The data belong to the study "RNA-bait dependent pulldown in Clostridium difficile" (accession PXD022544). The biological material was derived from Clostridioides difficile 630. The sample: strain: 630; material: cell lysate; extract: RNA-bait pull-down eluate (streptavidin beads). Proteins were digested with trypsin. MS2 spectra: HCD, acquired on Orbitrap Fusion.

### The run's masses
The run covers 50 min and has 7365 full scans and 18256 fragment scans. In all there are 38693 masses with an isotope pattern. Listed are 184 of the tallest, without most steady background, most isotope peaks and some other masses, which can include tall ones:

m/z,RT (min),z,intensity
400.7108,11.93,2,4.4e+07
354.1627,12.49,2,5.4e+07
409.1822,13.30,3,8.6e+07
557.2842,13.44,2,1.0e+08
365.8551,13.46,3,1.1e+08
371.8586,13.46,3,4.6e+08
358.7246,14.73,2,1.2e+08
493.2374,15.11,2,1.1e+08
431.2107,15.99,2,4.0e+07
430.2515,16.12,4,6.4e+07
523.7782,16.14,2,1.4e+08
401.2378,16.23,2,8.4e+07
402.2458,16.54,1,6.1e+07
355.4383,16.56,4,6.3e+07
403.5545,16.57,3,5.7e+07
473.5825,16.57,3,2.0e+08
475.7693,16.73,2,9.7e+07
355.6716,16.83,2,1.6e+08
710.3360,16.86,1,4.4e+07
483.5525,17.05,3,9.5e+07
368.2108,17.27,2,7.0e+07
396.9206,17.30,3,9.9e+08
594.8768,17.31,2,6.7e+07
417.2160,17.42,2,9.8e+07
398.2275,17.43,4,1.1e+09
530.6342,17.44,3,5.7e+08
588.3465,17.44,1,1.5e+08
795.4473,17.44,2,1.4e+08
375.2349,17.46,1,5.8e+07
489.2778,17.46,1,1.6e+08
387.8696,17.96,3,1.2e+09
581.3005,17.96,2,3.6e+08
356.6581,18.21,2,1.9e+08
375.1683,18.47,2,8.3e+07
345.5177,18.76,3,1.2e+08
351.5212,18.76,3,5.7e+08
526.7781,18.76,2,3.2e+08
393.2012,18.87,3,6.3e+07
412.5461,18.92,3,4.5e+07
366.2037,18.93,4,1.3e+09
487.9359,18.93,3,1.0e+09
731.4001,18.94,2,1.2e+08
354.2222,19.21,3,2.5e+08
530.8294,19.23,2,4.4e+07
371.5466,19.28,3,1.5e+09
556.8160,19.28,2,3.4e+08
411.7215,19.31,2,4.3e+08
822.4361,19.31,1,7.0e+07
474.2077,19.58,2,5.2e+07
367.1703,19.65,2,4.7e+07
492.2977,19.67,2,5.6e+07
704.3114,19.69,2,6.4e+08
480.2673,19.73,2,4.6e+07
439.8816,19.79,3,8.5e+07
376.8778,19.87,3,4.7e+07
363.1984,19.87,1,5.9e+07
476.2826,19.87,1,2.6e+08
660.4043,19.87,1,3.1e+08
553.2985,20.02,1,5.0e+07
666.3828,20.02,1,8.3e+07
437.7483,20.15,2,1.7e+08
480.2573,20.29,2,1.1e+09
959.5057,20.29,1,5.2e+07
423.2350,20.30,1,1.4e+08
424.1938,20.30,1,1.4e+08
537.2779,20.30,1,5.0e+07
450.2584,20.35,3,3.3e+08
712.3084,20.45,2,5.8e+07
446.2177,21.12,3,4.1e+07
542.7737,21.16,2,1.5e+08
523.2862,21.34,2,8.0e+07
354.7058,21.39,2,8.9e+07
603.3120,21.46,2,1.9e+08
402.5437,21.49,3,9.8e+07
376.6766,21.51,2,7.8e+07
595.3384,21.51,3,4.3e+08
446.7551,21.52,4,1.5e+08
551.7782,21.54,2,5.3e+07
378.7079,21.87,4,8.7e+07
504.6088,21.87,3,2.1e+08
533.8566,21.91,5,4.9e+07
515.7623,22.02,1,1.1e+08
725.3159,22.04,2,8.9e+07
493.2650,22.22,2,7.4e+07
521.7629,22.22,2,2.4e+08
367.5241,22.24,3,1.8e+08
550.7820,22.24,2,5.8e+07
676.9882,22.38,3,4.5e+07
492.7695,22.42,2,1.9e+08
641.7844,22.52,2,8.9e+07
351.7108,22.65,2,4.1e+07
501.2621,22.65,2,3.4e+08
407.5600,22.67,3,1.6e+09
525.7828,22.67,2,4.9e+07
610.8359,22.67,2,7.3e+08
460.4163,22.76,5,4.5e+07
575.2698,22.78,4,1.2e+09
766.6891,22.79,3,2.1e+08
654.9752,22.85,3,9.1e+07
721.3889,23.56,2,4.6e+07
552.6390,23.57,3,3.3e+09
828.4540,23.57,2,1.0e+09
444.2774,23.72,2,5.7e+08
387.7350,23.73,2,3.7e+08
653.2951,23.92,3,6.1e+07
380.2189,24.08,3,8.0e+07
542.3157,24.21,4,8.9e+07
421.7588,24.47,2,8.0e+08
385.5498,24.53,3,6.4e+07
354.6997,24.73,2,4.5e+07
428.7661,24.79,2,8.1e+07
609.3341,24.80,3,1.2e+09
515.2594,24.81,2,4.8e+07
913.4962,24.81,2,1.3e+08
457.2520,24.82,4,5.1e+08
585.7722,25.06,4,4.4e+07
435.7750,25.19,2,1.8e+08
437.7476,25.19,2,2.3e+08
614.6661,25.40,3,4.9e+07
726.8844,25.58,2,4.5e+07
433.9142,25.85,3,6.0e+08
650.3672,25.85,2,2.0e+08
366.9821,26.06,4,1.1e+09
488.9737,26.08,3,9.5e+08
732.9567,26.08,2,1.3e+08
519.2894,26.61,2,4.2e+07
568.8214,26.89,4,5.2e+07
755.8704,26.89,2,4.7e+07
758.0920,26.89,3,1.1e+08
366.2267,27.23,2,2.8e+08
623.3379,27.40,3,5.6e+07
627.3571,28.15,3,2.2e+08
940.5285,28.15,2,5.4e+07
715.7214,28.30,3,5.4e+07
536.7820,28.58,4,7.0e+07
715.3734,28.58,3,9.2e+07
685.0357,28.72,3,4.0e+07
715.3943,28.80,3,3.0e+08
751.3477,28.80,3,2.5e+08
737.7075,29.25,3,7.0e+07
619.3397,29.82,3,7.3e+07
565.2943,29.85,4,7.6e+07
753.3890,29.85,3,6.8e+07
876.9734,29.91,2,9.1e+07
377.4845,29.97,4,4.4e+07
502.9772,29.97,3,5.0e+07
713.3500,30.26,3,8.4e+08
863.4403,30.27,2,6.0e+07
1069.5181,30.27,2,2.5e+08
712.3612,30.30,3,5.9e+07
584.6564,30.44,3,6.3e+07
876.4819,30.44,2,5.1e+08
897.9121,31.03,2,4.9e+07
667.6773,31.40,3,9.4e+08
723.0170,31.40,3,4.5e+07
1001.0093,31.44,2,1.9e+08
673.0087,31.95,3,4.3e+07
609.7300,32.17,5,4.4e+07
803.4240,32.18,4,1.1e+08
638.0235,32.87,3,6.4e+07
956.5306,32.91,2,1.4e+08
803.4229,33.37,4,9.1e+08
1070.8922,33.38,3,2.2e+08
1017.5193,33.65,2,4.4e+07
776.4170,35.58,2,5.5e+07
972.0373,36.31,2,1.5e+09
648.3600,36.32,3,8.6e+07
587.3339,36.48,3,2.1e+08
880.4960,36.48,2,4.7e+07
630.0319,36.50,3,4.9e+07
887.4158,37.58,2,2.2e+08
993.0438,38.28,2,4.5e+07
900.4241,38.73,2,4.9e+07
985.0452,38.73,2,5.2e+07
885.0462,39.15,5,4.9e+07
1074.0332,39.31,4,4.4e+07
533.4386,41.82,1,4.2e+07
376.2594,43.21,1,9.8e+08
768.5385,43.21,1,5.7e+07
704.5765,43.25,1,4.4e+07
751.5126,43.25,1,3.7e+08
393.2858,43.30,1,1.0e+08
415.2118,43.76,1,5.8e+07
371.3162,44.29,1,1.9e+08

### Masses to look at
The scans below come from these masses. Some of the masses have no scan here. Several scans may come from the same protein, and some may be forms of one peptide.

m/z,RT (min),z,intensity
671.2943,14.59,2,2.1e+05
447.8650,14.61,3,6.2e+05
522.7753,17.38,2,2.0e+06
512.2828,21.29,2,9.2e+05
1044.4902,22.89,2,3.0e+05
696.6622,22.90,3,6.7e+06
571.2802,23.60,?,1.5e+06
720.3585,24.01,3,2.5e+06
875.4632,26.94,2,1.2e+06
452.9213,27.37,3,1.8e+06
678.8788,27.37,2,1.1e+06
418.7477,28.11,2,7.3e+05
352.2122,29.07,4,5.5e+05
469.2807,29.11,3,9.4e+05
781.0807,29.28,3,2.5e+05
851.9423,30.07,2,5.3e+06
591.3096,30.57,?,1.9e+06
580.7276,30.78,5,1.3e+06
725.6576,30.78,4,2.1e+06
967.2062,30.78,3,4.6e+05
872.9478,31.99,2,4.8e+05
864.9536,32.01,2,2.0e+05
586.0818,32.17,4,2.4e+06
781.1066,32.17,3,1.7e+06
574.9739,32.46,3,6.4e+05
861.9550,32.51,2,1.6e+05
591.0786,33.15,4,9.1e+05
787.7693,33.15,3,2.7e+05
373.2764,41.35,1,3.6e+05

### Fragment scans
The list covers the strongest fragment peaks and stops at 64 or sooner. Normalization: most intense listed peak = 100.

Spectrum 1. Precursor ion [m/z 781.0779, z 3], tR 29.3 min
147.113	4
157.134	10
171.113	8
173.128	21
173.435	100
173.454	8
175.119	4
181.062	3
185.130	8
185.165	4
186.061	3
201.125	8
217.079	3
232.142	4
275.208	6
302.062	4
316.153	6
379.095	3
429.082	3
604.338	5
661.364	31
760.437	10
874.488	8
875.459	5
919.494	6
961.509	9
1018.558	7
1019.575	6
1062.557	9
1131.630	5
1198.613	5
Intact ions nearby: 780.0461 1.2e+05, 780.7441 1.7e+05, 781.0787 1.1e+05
Peptide call: TVDFKNTIVIM[+15.9949]TSNVGASTIGR picked at isotope +1
Estimated probability: 98%
Lower-ranked matches: -
Annotation:
ion	m/z
y1 +R	175.119
y2 +G	232.142
y6	604.338
y7 +G	661.364
y8 +V	760.437
y9 +N	874.488
y10 +S	961.509
y11 +T	1062.557
y17++	875.459
b2 +TV	201.125
b3 +D	316.153
b8	919.494
b9 +V	1018.558
b10 +I	1131.630
a2	173.128
internal-IG	171.113

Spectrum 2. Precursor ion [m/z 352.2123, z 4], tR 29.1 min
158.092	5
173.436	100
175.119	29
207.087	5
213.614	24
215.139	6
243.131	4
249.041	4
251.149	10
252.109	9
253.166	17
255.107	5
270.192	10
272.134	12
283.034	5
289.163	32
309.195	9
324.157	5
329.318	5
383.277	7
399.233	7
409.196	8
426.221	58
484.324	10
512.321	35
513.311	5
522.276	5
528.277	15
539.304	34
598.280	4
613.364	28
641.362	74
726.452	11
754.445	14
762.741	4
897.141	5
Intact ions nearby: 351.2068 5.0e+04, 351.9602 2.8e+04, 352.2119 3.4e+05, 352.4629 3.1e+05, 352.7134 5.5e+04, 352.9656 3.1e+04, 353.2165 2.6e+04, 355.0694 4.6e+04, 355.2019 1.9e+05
Peptide call: LLRLEEILHNR
Estimated probability: 98%
Lower-ranked matches: -
Annotation:
ion	m/z
y1 +R	175.119
y2 +N	289.163
y3 +H	426.221
y3++	213.614
y4 +L	539.304
b3 +LLR	383.277
b6 +LEE	754.445
y1-NH3	158.092
y2-NH3	272.134
y3-NH3	409.196
y4-NH3	522.276
a6	726.452
internal-RLE	399.233
internal-LRLE	512.321
internal-RLEE	528.277

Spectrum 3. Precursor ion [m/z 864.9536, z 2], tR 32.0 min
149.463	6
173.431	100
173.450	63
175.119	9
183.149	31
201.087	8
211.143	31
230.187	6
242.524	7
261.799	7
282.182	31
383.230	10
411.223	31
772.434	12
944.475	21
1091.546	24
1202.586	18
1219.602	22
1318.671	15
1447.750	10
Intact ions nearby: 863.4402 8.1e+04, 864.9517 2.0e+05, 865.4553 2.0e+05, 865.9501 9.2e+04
Peptide call: [+26.0157]-ALAEVQFGDENQIIR
Estimated probability: 85%
Lower-ranked matches: -
Annotation:
ion	m/z
y1 +R	175.119
y6	772.434
y8 +GD	944.475
y9 +F	1091.546
y10 +Q	1219.602
y11 +V	1318.671
b2 +[+26.0157]-AL	211.143
b3 +A	282.182
b4 +E	411.223
y10-NH3	1202.586
a2	183.149
a4	383.230
internal-AE	201.087

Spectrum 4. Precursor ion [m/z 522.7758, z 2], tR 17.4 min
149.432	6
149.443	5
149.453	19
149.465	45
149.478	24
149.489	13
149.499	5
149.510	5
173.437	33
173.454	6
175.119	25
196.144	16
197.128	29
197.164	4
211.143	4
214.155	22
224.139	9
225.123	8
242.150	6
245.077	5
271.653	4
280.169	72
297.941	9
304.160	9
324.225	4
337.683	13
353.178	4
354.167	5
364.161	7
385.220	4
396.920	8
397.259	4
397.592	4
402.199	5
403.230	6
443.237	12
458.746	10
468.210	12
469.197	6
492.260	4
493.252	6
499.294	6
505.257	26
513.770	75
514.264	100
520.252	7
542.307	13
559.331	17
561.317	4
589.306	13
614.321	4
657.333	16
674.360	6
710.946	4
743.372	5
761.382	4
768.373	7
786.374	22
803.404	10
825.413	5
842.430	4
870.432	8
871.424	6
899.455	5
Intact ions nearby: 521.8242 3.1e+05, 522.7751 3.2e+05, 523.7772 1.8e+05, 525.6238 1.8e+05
Peptide call: QLEDVRER
Estimated probability: 99%
Lower-ranked matches: -
Annotation:
ion	m/z
y1 +R	175.119
y2 +E	304.160
y4 +VR	559.331
y4++	280.169
y5 +D	674.360
y5++	337.683
y6 +E	803.404
y6++	402.199
y7++ +L	458.746
b2 +QL	242.150
b7	870.432
y3-NH3	443.237
y4-NH3	542.307
y4-NH3++	271.653
y5-NH3	657.333
y6-NH3	786.374
y7-NH3	899.455
b2-H2O	224.139
b2-NH3	225.123
b3-H2O	353.178
b3-NH3	354.167
b4-H2O	468.210
b4-NH3	469.197
a2	214.155
precursor-H2O++	513.770
precursor-NH3++	514.264
internal-ED	245.077
internal-VRE	385.220

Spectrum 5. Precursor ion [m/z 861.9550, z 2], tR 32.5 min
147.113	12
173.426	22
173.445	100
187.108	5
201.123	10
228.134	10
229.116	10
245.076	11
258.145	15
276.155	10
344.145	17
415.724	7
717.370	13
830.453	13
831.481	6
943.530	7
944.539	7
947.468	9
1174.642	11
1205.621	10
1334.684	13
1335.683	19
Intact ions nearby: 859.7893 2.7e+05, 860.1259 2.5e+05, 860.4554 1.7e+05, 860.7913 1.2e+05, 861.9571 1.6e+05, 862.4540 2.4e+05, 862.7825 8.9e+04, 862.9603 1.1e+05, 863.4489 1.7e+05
Peptide call: RNPYSVILFDEIEK
Estimated probability: 99%
Lower-ranked matches: -
Annotation:
ion	m/z
y1 +K	147.113
y2 +E	276.155
b6	717.370
b7 +I	830.453
b7++	415.724
b8 +L	943.530
b10 +FD	1205.621
b11 +E	1334.684
y2-H2O	258.145
y10-H2O	1174.642
b8 iso1	944.539
b11 iso1	1335.683

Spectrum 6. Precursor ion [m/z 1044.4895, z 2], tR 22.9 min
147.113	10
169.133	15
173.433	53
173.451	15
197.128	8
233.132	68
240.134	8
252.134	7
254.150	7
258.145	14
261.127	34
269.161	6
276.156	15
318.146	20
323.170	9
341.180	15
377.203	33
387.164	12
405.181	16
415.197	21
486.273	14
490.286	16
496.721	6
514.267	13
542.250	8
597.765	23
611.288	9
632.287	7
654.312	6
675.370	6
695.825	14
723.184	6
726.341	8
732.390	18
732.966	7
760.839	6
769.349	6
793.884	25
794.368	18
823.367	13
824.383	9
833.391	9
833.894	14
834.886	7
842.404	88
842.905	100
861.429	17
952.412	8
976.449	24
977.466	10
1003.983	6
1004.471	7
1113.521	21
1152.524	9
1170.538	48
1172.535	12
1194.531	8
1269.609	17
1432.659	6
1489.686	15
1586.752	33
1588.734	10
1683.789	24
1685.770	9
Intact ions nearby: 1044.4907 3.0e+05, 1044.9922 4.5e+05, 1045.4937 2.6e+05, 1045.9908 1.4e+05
Peptide call: M[+15.9949]IGSPPGYVGHDEGGQLTEK
Estimated probability: 99%
Lower-ranked matches: -
Annotation:
ion	m/z
y1 +K	147.113
y2 +E	276.156
y3 +T	377.203
y4 +L	490.286
y6 +GQ	675.370
y7 +G	732.390
y8 +E	861.429
y9 +D	976.449
y10 +H	1113.521
y11 +G	1170.538
y12 +V	1269.609
y13 +Y	1432.659
y14 +G	1489.686
y15 +P	1586.752
y15++	793.884
y16 +P	1683.789
y16++	842.404
b2 +M[+15.9949]I	261.127
b3 +G	318.146
b4 +S	405.181
y2-H2O	258.145
y11-H2O	1152.524
y16-H2O++	833.391
y16-NH3++	833.894
b2-CH4SO	197.128
b3-CH4SO	254.150
b4-CH4SO	341.180
b4-H2O	387.164
a2	233.132
internal-PPG	252.134
internal-PPGY	415.197
internal-PPGYV	514.267
y16++ iso1	842.905

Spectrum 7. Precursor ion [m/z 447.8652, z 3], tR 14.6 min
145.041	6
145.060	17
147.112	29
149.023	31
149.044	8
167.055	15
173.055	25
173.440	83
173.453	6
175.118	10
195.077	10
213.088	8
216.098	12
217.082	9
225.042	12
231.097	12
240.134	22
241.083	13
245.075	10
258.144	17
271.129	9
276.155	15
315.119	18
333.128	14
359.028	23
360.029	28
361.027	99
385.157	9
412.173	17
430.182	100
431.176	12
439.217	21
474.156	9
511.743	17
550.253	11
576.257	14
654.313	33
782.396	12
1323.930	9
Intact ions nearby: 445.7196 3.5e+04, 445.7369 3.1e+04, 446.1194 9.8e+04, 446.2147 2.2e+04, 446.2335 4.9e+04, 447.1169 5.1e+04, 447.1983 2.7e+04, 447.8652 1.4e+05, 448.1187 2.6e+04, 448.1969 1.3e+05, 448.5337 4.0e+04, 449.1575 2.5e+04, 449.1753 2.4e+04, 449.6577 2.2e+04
Peptide call: GDEEEKSQYEK
Estimated probability: 99%
Lower-ranked matches: -
Annotation:
ion	m/z
y1 +K	147.112
y2 +E	276.155
y3 +Y	439.217
y5 +SQ	654.313
y6 +K	782.396
b2 +GD	173.055
y2-H2O	258.144
y4-NH3	550.253
y8-H2O++	511.743
y9-H2O++	576.257
a2	145.060

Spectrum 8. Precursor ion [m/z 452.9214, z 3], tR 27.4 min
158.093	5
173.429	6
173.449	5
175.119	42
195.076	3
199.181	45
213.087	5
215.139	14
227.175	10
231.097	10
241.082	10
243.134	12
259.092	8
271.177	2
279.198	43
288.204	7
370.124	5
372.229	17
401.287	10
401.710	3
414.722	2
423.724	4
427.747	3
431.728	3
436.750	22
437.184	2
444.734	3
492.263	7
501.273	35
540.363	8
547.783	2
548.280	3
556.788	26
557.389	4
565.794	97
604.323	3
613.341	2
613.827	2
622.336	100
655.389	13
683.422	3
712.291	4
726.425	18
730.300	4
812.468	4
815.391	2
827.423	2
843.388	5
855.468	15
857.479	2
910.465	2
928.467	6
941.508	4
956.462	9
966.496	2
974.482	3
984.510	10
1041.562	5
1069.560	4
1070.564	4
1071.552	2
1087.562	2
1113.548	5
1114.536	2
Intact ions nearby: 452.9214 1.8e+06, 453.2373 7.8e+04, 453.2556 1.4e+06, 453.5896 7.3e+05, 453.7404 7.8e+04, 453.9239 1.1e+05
Peptide call: ILEEEADRLLR
Estimated probability: 99%
Lower-ranked matches: -
Annotation:
ion	m/z
y1 +R	175.119
y2 +L	288.204
y3 +L	401.287
y4 +R	557.389
y4++	279.198
y6++ +AD	372.229
y7++ +E	436.750
y8++ +E	501.273
y9++ +E	565.794
y10++ +L	622.336
b2 +IL	227.175
b8	956.462
b9 +L	1069.560
y1-NH3	158.093
y2-NH3	271.177
y4-NH3	540.363
y5-NH3	655.389
y6-NH3	726.425
y7-NH3	855.468
y7-H2O++	427.747
y8-NH3	984.510
y8-H2O++	492.263
y9-NH3	1113.548
y9-H2O++	556.788
y10-NH3++	613.827
a2	199.181
a9	1041.562
internal-LE-CO	215.139
internal-EE-CO	231.097
internal-EE-H2O	241.082
internal-LE	243.134
internal-EE	259.092
b9 iso1	1070.564

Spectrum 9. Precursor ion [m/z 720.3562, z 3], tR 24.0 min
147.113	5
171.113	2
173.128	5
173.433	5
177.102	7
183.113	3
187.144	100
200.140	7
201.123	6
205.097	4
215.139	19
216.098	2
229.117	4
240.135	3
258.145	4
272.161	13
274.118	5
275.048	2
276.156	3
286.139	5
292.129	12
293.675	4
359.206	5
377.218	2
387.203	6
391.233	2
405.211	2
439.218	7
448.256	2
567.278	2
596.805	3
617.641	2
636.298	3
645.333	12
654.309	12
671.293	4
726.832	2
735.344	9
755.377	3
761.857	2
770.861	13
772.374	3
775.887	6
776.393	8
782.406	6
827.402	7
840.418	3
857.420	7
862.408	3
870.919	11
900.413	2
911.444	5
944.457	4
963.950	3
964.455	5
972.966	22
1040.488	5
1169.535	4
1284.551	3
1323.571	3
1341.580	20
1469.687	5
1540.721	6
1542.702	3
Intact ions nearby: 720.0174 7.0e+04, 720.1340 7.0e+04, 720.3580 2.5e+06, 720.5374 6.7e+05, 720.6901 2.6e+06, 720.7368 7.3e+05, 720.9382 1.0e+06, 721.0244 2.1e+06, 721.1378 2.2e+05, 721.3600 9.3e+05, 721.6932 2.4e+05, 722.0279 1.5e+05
Compared with scan 7, the neutral mass is about 817.47 Da heavier. The peaks in common include that scan's y1, y2, y3, y5 and y6.
Peptide call: TLGFSIAKGDEEEKSQYEK
Estimated probability: 99%
Lower-ranked matches: -
Annotation:
ion	m/z
y1 +K	147.113
y2 +E	276.156
y3 +Y	439.218
y4 +Q	567.278
y5 +S	654.309
y6 +K	782.406
y7 +E	911.444
y8 +E	1040.488
y9 +E	1169.535
y10 +D	1284.551
y11 +G	1341.580
y11++	671.293
y12 +K	1469.687
y12++	735.344
y13 +A	1540.721
y13++	770.861
y14++ +I	827.402
y15++ +S	870.919
y16++ +F	944.457
y17++ +G	972.966
b2 +TL	215.139
b3 +G	272.161
y2-H2O	258.145
y5-H2O	636.298
y11-H2O	1323.571
y12-NH3++	726.832
y13-H2O++	761.857
y15-NH3++	862.408
y17-H2O++	963.950
y17-NH3++	964.455
a2	187.144
internal-LG	171.113
internal-SI-CO	173.128
internal-GF-CO	177.102
internal-SI-H2O	183.113
internal-AK	200.140
internal-SI	201.123
internal-GF	205.097
internal-SQ	216.098
internal-QY	292.129
internal-LGFS	405.211

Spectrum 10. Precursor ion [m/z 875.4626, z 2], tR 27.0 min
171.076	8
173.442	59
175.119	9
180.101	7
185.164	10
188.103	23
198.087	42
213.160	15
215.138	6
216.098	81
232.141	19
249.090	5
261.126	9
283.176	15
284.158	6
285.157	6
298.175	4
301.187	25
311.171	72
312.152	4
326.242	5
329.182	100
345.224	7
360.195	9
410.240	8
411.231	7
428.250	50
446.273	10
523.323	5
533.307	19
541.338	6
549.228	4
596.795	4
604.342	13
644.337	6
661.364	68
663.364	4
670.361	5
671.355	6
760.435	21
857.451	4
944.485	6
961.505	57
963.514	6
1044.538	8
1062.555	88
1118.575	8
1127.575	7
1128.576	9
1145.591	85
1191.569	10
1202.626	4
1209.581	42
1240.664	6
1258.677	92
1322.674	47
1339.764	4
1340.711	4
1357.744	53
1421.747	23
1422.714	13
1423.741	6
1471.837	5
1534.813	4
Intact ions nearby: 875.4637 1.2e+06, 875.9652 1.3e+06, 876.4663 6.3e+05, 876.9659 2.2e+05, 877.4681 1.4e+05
Peptide call: NTIVIM[+15.9949]TSNVGASTIGR
Estimated probability: 99%
Lower-ranked matches: -
Annotation:
ion	m/z
y1 +R	175.119
y2 +G	232.141
y3 +I	345.224
y4 +T	446.273
y5 +S	533.307
y6 +A	604.342
y7 +G	661.364
y8 +V	760.435
y10 +SN	961.505
y11 +T	1062.555
y12 +M[+15.9949]	1209.581
y13 +I	1322.674
y14 +V	1421.747
y15 +I	1534.813
b2 +NT	216.098
b3 +I	329.182
b4 +V	428.250
b5 +I	541.338
y7-NH3	644.337
y9-NH3	857.451
y10-NH3	944.485
y11-H2O	1044.538
y12-CH4SO	1145.591
y12-H2O	1191.569
y13-CH4SO	1258.677
y14-CH4SO	1357.744
b2-H2O	198.087
b3-H2O	311.171
b3-NH3	312.152
b4-H2O	410.240
b5-H2O	523.323
b6-H2O	670.361
b11-H2O	1128.576
a2	188.103
a3	301.187
internal-IV-CO	185.164
internal-IV	213.160
internal-TI	215.138
internal-M[+15.9949]T	249.090
internal-IM[+15.9949]	261.126
internal-IVI	326.242
internal-VIM[+15.9949]	360.195

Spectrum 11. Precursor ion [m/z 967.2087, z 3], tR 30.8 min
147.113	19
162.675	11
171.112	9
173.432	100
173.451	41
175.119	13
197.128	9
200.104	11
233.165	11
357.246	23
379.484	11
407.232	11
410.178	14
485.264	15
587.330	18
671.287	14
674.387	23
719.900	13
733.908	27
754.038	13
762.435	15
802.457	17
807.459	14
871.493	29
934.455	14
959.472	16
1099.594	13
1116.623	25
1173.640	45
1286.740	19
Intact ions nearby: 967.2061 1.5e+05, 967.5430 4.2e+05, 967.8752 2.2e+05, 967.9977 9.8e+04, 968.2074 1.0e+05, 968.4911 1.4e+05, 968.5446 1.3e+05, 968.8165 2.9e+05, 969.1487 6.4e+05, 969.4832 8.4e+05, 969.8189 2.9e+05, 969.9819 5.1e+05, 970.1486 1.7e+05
Peptide call: AGLKDPNRPIGSFLFLGPTGVGKTELSK
Estimated probability: 90%
Lower-ranked matches: -
Annotation:
ion	m/z
y1 +K	147.113
y7	762.435
y11	1116.623
y12 +G	1173.640
y12++	587.330
y13 +L	1286.740
b5	485.264
b14++	733.908
b15++ +F	807.459
y11-NH3	1099.594

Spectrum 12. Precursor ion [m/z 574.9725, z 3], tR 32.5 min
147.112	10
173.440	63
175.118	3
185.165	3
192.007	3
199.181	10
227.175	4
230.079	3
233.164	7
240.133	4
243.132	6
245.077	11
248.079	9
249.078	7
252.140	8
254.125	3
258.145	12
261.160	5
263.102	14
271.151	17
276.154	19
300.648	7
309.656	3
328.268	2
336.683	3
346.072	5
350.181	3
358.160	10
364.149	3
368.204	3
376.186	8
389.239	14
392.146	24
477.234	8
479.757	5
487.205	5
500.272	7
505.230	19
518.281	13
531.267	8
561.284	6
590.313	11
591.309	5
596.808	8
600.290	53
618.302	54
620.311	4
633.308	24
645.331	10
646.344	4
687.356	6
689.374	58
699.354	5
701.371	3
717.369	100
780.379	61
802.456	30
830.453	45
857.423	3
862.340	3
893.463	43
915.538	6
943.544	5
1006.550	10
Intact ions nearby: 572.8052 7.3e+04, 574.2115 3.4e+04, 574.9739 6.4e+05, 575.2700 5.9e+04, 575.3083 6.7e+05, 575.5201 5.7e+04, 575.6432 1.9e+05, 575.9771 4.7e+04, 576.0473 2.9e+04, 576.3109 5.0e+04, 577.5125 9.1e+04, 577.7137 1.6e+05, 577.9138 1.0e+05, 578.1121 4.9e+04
Same neutral mass as scan 5, in a different charge state and at about the same time. Recurring here: that scan's b6, b7, b8, y1 and y2.
Peptide call: RNPYSVILFDEIEK
Estimated probability: 99%
Lower-ranked matches: -
Annotation:
ion	m/z
y1 +K	147.112
y2 +E	276.154
y3 +I	389.239
y4 +E	518.281
y5 +D	633.308
y6 +F	780.379
y7 +L	893.463
y8 +I	1006.550
b2 +RN	271.151
b3 +P	368.204
b4 +Y	531.267
b5 +S	618.302
b5++	309.656
b6 +V	717.369
b7 +I	830.453
b8 +L	943.544
y2-H2O	258.145
y4-H2O	500.272
b2-NH3	254.125
b5-H2O	600.290
b5-H2O++	300.648
b6-H2O	699.354
b6-H2O++	350.181
a6	689.374
a7	802.456
a8	915.538
internal-IL-CO	199.181
internal-IL	227.175
internal-LF-CO	233.164
internal-EI	243.132
internal-DE	245.077
internal-LF	261.160
internal-FD	263.102
internal-DEI	358.160
internal-LFD	376.186
internal-FDE	392.146
internal-DEIE	487.205
internal-LFDE	505.230

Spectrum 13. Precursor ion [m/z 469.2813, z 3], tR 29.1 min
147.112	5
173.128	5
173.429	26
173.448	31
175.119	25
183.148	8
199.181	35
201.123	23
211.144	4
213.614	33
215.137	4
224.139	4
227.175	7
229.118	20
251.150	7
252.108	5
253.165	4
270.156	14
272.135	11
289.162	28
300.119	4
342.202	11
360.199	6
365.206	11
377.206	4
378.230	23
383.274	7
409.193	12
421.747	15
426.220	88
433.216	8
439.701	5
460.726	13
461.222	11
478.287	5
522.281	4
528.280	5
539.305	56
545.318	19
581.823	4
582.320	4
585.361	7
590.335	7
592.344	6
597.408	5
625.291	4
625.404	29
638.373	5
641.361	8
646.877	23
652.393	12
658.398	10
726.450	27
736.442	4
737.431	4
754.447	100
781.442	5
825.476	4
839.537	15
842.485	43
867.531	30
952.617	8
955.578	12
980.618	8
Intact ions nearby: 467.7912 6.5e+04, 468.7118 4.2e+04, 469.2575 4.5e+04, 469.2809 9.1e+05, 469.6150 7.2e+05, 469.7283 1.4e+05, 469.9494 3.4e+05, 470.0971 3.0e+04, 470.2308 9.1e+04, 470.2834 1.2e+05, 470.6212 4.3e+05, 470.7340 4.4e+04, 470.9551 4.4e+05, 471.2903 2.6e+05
Same neutral mass as scan 2, in a different charge state and at about the same time. Shared peaks include scan 2's b3, b6, y1, y2, y3, y3++ and y4.
Peptide call: LLRLEEILHNR
Estimated probability: 99%
Lower-ranked matches: -
Annotation:
ion	m/z
y1 +R	175.119
y2 +N	289.162
y3 +H	426.220
y3++	213.614
y4 +L	539.305
y4++	270.156
y5 +I	652.393
y9++	590.335
y10++ +L	646.877
b2 +LL	227.175
b3 +R	383.274
b5 +LE	625.404
b6 +E	754.447
b7 +I	867.531
b8 +L	980.618
y2-NH3	272.135
y3-NH3	409.193
y4-NH3	522.281
y9-NH3++	581.823
b6-H2O	736.442
a2	199.181
a5	597.408
a6	726.450
a7	839.537
a8	952.617
internal-LH	251.150
internal-HN	252.108
internal-RLEE	528.280
y9-NH3++ iso1	582.320

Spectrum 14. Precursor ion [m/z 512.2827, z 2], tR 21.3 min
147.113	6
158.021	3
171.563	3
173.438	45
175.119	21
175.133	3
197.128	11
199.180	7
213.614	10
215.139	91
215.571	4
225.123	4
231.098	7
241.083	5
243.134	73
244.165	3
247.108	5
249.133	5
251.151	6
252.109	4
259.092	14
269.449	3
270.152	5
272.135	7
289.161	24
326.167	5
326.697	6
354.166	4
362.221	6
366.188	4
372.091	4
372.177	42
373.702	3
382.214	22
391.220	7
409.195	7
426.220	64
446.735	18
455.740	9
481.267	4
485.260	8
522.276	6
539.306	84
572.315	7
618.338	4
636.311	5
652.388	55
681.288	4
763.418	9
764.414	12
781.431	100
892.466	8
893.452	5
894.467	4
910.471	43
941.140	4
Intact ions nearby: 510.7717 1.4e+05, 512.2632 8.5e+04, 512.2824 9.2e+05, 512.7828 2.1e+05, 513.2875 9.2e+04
Compared with scan 2, the neutral mass is about 382.27 Da lighter. Recurring here: scan 2's y1, y2, y3 and y4. Shifted by that mass: that scan's b6 to 372.177 (b3 here).
Peptide call: LEEILHNR
Estimated probability: 99%
Lower-ranked matches: -
Annotation:
ion	m/z
y1 +R	175.119
y2 +N	289.161
y3 +H	426.220
y4 +L	539.306
y4++	270.152
y5 +I	652.388
y5++	326.697
y6 +E	781.431
y6++	391.220
y7 +E	910.471
y7++	455.740
b2 +LE	243.134
b3 +E	372.177
b4 +I	485.260
y2-NH3	272.135
y3-NH3	409.195
y4-NH3	522.276
y6-H2O	763.418
y6-H2O++	382.214
y7-H2O	892.466
y7-NH3	893.452
y7-H2O++	446.735
b2-H2O	225.123
b3-H2O	354.166
a2	215.139
internal-EE-CO	231.098
internal-EE-H2O	241.083
internal-LH	251.151
internal-HN	252.109
internal-EE	259.092

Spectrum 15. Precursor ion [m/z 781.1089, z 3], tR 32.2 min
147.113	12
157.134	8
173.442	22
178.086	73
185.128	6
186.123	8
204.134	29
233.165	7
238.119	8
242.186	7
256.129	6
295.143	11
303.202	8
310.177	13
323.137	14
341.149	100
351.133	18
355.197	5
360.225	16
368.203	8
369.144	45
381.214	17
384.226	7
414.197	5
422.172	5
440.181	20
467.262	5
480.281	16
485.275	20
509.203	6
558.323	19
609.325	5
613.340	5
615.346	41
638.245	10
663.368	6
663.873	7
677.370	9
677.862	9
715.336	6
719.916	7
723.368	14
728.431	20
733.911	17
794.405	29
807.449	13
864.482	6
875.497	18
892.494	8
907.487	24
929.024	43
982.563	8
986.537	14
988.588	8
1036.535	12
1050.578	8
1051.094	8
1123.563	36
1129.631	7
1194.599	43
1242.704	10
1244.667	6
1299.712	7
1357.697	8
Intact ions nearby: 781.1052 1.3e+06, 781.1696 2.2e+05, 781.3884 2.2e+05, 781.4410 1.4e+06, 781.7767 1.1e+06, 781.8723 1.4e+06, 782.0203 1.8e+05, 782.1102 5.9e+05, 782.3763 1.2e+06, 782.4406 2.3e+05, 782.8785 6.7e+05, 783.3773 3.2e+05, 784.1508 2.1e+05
Compared with scan 11, the neutral mass is about 558.30 Da lighter. The peaks in common include that scan's b5, b14++, b15++ and y1. Shifted by that mass: that scan's y7 to 204.134 (y2 here), y11 to 558.323 (y6 here), y12 to 615.346 (y7 here), y13 to 728.431 (y8 here).
Peptide call: AGLKDPNRPIGSFLFLGPTGVGK
Estimated probability: 99%
Lower-ranked matches: -
Annotation:
ion	m/z
y1 +K	147.113
y2 +G	204.134
y3 +V	303.202
y4 +G	360.225
y6 +PT	558.323
y7 +G	615.346
y8 +L	728.431
y9 +F	875.497
y10 +L	988.588
y18++	929.024
y19++ +D	986.537
y20++ +K	1050.578
b5	485.275
b13++	677.370
b14++ +L	733.911
b15++ +F	807.449
b17++ +LG	892.494
y2-H2O	186.123
b5-H2O	467.262
internal-GPT-H2O	238.119
internal-GPT	256.129
internal-PIGS	355.197
internal-PNR	368.203

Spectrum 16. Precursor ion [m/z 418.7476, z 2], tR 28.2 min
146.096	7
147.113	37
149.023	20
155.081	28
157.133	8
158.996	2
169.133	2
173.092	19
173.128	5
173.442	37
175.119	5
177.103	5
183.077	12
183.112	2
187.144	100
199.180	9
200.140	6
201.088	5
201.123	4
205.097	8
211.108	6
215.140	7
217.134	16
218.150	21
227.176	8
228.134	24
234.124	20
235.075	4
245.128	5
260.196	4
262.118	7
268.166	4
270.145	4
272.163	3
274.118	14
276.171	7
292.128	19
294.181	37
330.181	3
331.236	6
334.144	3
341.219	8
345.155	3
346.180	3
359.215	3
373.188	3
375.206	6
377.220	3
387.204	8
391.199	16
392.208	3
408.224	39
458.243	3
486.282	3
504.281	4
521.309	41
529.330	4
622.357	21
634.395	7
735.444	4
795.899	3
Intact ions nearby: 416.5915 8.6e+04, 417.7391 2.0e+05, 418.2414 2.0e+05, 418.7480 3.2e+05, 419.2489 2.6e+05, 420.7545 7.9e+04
Compared with scan 9, this peptide measures about 1322.57 Da lighter. Recurring here: that scan's b2, b3 and y1. Shifted by that mass: scan 9's y13 to 218.150 (y2 here).
Peptide call: TLGFSIAK
Estimated probability: 95%
Lower-ranked matches: -
Annotation:
ion	m/z
y1 +K	147.113
y2 +A	218.150
y3 +I	331.236
y6 +GFS	622.357
y7 +L	735.444
b2 +TL	215.140
b3 +G	272.163
y2-H2O	200.140
y2-NH3	201.123
y7-H2O++	359.215
a2	187.144
internal-GFS-H2O	274.118
internal-GFS	292.128

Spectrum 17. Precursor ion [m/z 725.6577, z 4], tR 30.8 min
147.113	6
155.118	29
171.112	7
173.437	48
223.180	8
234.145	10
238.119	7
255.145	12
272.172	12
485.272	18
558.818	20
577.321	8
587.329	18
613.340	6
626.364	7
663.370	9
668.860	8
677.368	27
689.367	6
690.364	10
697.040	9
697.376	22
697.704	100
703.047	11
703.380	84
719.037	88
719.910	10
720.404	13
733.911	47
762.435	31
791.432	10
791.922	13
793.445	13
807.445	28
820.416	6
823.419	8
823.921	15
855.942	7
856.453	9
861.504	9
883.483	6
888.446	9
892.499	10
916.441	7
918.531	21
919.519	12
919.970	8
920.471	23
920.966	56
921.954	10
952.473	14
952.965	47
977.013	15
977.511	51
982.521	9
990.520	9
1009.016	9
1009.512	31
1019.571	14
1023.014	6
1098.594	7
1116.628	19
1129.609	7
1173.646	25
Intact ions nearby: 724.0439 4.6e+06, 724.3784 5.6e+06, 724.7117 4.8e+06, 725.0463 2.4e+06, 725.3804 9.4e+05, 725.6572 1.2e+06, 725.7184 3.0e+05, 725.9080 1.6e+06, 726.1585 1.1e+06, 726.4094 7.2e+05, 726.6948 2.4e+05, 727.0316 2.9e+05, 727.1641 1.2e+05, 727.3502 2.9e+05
Same neutral mass as scan 11, at another charge and at about the same time. Recurring here: that scan's b5, b14++, b15++, y1, y7, y11, y12 and y12++.
Peptide call: AGLKDPNRPIGSFLFLGPTGVGKTELSK
Estimated probability: 99%
Lower-ranked matches: -
Annotation:
ion	m/z
y1 +K	147.113
y2 +S	234.145
y5 +TEL	577.321
y7 +GK	762.435
y8 +V	861.504
y9 +G	918.531
y10 +T	1019.571
y11 +P	1116.628
y11++	558.818
y12 +G	1173.646
y12++	587.329
y18+++	613.340
b5	485.272
b13++	677.368
b14++ +L	733.911
b15++ +F	807.445
b17++ +LG	892.499
b13-NH3++	668.860
b17-H2O++	883.483

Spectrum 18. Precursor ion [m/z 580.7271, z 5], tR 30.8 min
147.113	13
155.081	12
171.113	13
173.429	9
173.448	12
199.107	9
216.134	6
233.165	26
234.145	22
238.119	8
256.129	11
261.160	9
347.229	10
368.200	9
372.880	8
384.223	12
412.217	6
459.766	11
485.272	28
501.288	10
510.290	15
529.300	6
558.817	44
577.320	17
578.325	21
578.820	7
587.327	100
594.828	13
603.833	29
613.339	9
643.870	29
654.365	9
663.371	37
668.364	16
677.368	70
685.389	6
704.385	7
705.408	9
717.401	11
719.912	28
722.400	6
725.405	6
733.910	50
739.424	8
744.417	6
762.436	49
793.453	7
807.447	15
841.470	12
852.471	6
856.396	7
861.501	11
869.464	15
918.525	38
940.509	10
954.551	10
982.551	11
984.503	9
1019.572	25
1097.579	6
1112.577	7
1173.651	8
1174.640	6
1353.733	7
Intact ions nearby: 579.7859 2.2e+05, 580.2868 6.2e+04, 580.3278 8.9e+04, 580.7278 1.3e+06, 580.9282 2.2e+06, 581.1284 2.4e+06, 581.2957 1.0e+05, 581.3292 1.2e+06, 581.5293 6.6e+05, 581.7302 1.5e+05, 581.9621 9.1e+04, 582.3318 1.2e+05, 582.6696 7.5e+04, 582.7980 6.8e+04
Same neutral mass as scan 17, at another charge and at about the same time. The peaks in common include scan 17's y7, y8, y9, y10, y11++, y12, y12++ and y18+++.
Peptide call: AGLKDPNRPIGSFLFLGPTGVGKTELSK
Estimated probability: 99%
Lower-ranked matches: -
Annotation:
ion	m/z
y1 +K	147.113
y2 +S	234.145
y3 +L	347.229
y5 +TE	577.320
y6 +K	705.408
y7 +G	762.436
y8 +V	861.501
y9 +G	918.525
y9++	459.766
y10 +T	1019.572
y10++	510.290
y11++ +P	558.817
y11+++	372.880
y12 +G	1173.651
y12++	587.327
y13++ +L	643.870
y14++ +F	717.401
y18+++	613.339
b5	485.272
b8 +PNR	852.471
b12++	603.833
b13 +F	1353.733
b13++	677.368
b14++ +L	733.910
b15++ +F	807.447
y2-H2O	216.134
y10-H2O++	501.288
y12-H2O++	578.325
y12-NH3++	578.820
b12-H2O++	594.828
b13-H2O++	668.364
b19-H2O++	982.551
internal-GP	155.081
internal-GL	171.113
internal-PT	199.107
internal-FL-CO	233.165
internal-GPT-H2O	238.119
internal-GPT	256.129
internal-FL	261.160
internal-PTGVG	412.217

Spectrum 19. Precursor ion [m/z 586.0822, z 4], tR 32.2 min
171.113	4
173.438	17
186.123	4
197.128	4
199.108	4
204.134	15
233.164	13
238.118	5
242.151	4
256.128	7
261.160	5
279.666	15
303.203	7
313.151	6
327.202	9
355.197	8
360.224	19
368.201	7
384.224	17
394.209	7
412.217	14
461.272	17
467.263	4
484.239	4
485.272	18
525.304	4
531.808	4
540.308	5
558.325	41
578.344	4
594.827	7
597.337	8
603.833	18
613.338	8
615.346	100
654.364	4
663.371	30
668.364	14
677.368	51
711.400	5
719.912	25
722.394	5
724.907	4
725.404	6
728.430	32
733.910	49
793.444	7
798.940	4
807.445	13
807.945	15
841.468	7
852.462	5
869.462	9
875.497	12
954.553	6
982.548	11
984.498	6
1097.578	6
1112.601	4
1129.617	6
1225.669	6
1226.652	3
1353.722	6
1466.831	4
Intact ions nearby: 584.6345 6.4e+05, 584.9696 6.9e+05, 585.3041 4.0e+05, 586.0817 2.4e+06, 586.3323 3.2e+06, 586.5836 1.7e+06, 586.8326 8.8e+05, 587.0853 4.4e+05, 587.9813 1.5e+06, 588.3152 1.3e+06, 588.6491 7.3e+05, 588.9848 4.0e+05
Same neutral mass as scan 15, in a different charge state and at about the same time. The peaks in common include scan 15's b15++, y2, y3, y4, y6, y7, y8 and y9.
Peptide call: AGLKDPNRPIGSFLFLGPTGVGK
Estimated probability: 99%
Lower-ranked matches: -
Annotation:
ion	m/z
y2 +GK	204.134
y3 +V	303.203
y4 +G	360.224
y5 +T	461.272
y6 +P	558.325
y6++	279.666
y7 +G	615.346
y8 +L	728.430
y9 +F	875.497
b3 +AGL	242.151
b5 +KD	485.272
b8 +PNR	852.462
b10++ +PI	531.808
b12++ +GS	603.833
b13 +F	1353.722
b13++	677.368
b14++ +L	733.910
b15++ +F	807.445
y2-H2O	186.123
y6-H2O	540.308
y7-H2O	597.337
y8-NH3	711.400
b5-H2O	467.263
b12-H2O++	594.827
b13-H2O++	668.364
b14-H2O++	724.907
b19-H2O++	982.548
internal-GL	171.113
internal-PT	199.108
internal-FL-CO	233.164
internal-GPT-H2O	238.118
internal-GPT	256.128
internal-FL	261.160
internal-GPTG	313.151
internal-PIGS	355.197
internal-PNR	368.201
internal-PTGVG	412.217
internal-PNRPI	578.344
b14-H2O++ iso1	725.404
b15++ iso1	807.945

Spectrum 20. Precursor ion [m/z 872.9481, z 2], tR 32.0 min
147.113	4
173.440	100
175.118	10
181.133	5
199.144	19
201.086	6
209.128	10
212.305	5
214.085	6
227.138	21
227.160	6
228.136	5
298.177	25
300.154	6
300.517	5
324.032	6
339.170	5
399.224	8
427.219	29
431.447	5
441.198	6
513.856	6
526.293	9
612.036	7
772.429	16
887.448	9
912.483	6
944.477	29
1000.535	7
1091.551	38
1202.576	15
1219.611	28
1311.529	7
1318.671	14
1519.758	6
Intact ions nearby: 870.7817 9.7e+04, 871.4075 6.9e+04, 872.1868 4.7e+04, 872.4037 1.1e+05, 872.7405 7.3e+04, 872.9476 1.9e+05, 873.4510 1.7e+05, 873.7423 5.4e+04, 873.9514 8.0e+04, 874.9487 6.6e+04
Relative to scan 3, the neutral mass is about 15.99 Da heavier. Shared peaks include scan 3's y1, y6, y8, y9, y10 and y11. Shifted by that mass: that scan's b2 to 227.138, b3 to 298.177, b4 to 427.219.
Peptide call: [+42.0106]-ALAEVQFGDENQIIR
Estimated probability: 85%
Lower-ranked matches: -
Annotation:
ion	m/z
y1 +R	175.118
y6	772.429
y7 +D	887.448
y8 +G	944.477
y9 +F	1091.551
y10 +Q	1219.611
y11 +V	1318.671
b2 +[+42.0106]-AL	227.138
b3 +A	298.177
b4 +E	427.219
b5 +V	526.293
y10-NH3	1202.576
b2-H2O	209.128
a2	199.144
a4	399.224
internal-AE	201.086
internal-VQ	228.136
internal-AEV	300.154

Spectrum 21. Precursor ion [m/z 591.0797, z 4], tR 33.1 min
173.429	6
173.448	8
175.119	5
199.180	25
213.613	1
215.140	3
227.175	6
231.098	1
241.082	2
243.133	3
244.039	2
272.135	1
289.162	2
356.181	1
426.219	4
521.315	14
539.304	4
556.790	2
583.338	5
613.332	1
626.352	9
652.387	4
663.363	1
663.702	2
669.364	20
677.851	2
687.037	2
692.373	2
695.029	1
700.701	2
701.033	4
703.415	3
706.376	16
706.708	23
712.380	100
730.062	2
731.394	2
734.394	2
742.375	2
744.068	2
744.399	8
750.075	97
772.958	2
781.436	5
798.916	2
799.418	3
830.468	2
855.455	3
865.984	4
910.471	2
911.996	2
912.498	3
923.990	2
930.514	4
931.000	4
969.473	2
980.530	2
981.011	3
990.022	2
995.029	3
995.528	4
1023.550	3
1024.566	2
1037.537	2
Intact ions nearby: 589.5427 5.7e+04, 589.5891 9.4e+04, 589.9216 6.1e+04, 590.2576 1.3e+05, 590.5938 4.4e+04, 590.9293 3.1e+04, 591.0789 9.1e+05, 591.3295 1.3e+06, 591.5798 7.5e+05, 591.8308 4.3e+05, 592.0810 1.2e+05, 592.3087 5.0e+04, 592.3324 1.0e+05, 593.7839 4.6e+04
Against scan 13, this peptide measures about 955.47 Da heavier. The peaks in common include that scan's b2, y1, y2, y3, y3++, y4 and y5.
Peptide call: ILEEEADRLLRLEEILHNR
Estimated probability: 99%
Lower-ranked matches: -
Annotation:
ion	m/z
y1 +R	175.119
y2 +N	289.162
y3 +H	426.219
y3++	213.613
y4 +L	539.304
y5 +I	652.387
y6 +E	781.436
y7 +E	910.471
y8 +L	1023.550
y11++ +LLR	703.415
y12+++ +R	521.315
y14+++ +AD	583.338
y15+++ +E	626.352
y16+++ +E	669.364
y17+++ +E	712.380
y18+++ +L	750.075
b2 +IL	227.175
b14++	855.455
b15++ +I	911.996
y2-NH3	272.135
y12-NH3++	772.958
y13-NH3++	830.468
y14-NH3++	865.984
y15-NH3++	930.514
y16-NH3++	995.029
a2	199.180
internal-LE-CO	215.140
internal-LE	243.133
b15++ iso1	912.498
y16-NH3++ iso1	995.528

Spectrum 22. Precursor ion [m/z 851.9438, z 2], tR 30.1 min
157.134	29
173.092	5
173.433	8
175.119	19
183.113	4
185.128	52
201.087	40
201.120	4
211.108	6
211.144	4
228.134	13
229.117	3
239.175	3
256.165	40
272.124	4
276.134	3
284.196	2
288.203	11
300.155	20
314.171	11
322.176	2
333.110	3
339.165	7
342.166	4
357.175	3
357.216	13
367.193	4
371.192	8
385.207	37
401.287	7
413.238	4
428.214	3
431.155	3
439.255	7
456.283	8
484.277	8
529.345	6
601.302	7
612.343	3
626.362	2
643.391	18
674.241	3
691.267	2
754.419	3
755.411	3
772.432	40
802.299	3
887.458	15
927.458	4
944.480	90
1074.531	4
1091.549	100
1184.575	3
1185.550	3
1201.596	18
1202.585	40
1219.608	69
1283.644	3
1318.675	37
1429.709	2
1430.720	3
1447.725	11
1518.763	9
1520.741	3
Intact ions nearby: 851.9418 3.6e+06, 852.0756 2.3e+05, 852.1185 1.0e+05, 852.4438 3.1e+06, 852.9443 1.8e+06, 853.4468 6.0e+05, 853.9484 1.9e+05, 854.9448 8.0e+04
Compared with scan 3, this peptide measures about 26.02 Da lighter. The peaks in common include that scan's y1, y6, y8, y9, y10 and y11. Moved by the same mass: that scan's b2 to 185.128, b3 to 256.165, b4 to 385.207.
Peptide call: ALAEVQFGDENQIIR
Estimated probability: 99%
Lower-ranked matches: -
Annotation:
ion	m/z
y1 +R	175.119
y2 +I	288.203
y3 +I	401.287
y4 +Q	529.345
y5 +N	643.391
y6 +E	772.432
y7 +D	887.458
y8 +G	944.480
y9 +F	1091.549
y10 +Q	1219.608
y11 +V	1318.675
y12 +E	1447.725
y13 +A	1518.763
b2 +AL	185.128
b3 +A	256.165
b4 +E	385.207
b5 +V	484.277
y5-NH3	626.362
y6-H2O	754.419
y6-NH3	755.411
y8-NH3	927.458
y9-NH3	1074.531
y10-H2O	1201.596
y10-NH3	1202.585
y10-H2O++	601.302
y12-H2O	1429.709
a2	157.134
a4	357.216
a5	456.283
internal-AE-CO	173.092
internal-AE	201.087
internal-EV-H2O	211.108
internal-VQ	228.134
internal-EV	229.117
internal-QF	276.134
internal-AEV	300.155
internal-LAE	314.171
internal-EVQ-H2O	339.165
internal-EVQ	357.175
internal-LAEV	413.238
internal-AEVQ	428.214
y12-H2O iso1	1430.720

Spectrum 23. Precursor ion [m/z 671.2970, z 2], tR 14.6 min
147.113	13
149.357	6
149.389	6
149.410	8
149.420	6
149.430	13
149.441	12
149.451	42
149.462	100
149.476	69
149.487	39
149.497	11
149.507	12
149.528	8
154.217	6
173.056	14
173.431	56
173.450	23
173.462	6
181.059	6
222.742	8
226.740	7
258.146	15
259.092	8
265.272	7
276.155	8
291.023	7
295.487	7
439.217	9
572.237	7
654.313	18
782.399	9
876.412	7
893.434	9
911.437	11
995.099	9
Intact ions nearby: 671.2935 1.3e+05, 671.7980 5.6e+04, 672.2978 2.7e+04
The same neutral mass as scan 7, in a different charge state and at about the same time. Shared peaks include scan 7's b2, y1, y2, y3, y5 and y6.
Peptide call: GDEEEKSQYEK
Estimated probability: 99%
Lower-ranked matches: -
Annotation:
ion	m/z
y1 +K	147.113
y2 +E	276.155
y3 +Y	439.217
y5 +SQ	654.313
y6 +K	782.399
y7 +E	911.437
b2 +GD	173.056
y2-H2O	258.146
y7-H2O	893.434

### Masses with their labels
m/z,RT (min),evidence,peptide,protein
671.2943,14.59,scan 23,GDEEEKSQYEK,clpC
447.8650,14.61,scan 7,GDEEEKSQYEK,clpC
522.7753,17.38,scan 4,QLEDVRER,clpC
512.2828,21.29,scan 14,LEEILHNR,clpC
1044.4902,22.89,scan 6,M[+15.9949]IGSPPGYVGHDEGGQLTEK,clpC
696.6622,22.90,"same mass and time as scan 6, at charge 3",M[+15.9949]IGSPPGYVGHDEGGQLTEK,clpC
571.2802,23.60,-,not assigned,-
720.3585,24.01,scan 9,TLGFSIAKGDEEEKSQYEK,clpC
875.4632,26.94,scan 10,NTIVIM[+15.9949]TSNVGASTIGR,clpC
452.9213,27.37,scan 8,ILEEEADRLLR,clpC
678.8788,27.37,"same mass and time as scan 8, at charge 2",ILEEEADRLLR,clpC
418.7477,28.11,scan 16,TLGFSIAK,clpC
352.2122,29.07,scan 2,LLRLEEILHNR,clpC
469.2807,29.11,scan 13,LLRLEEILHNR,clpC
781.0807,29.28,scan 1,TVDFKNTIVIM[+15.9949]TSNVGASTIGR picked at isotope +1,clpC
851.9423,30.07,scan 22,ALAEVQFGDENQIIR,clpC
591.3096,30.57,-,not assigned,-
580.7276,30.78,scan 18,AGLKDPNRPIGSFLFLGPTGVGKTELSK,clpC
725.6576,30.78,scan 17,AGLKDPNRPIGSFLFLGPTGVGKTELSK,clpC
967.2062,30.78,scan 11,AGLKDPNRPIGSFLFLGPTGVGKTELSK,clpC
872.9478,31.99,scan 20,[+42.0106]-ALAEVQFGDENQIIR,clpC
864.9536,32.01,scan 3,[+26.0157]-ALAEVQFGDENQIIR,clpC
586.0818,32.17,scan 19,AGLKDPNRPIGSFLFLGPTGVGK,clpC
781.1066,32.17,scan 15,AGLKDPNRPIGSFLFLGPTGVGK,clpC
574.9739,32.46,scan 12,RNPYSVILFDEIEK,clpC
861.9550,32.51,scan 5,RNPYSVILFDEIEK,clpC
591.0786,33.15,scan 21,ILEEEADRLLRLEEILHNR,clpC
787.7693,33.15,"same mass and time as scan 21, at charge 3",ILEEEADRLLRLEEILHNR,clpC
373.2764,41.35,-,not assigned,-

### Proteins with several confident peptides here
- Scans 1, 2, 3, 4, 5, 6, 7, 8, 9, 10, 11, 12, 13, 14, 15, 16, 17, 18, 19, 20, 21, 22 and 23: 15 peptides of Class III stress response-related ATPase, AAA+ superfamily (clpC, Q18CA9). These scans cover residues 458-465, 496-514, 534-576, 591-610, 613-626, 651-672 and 675-693 of its 815 residues.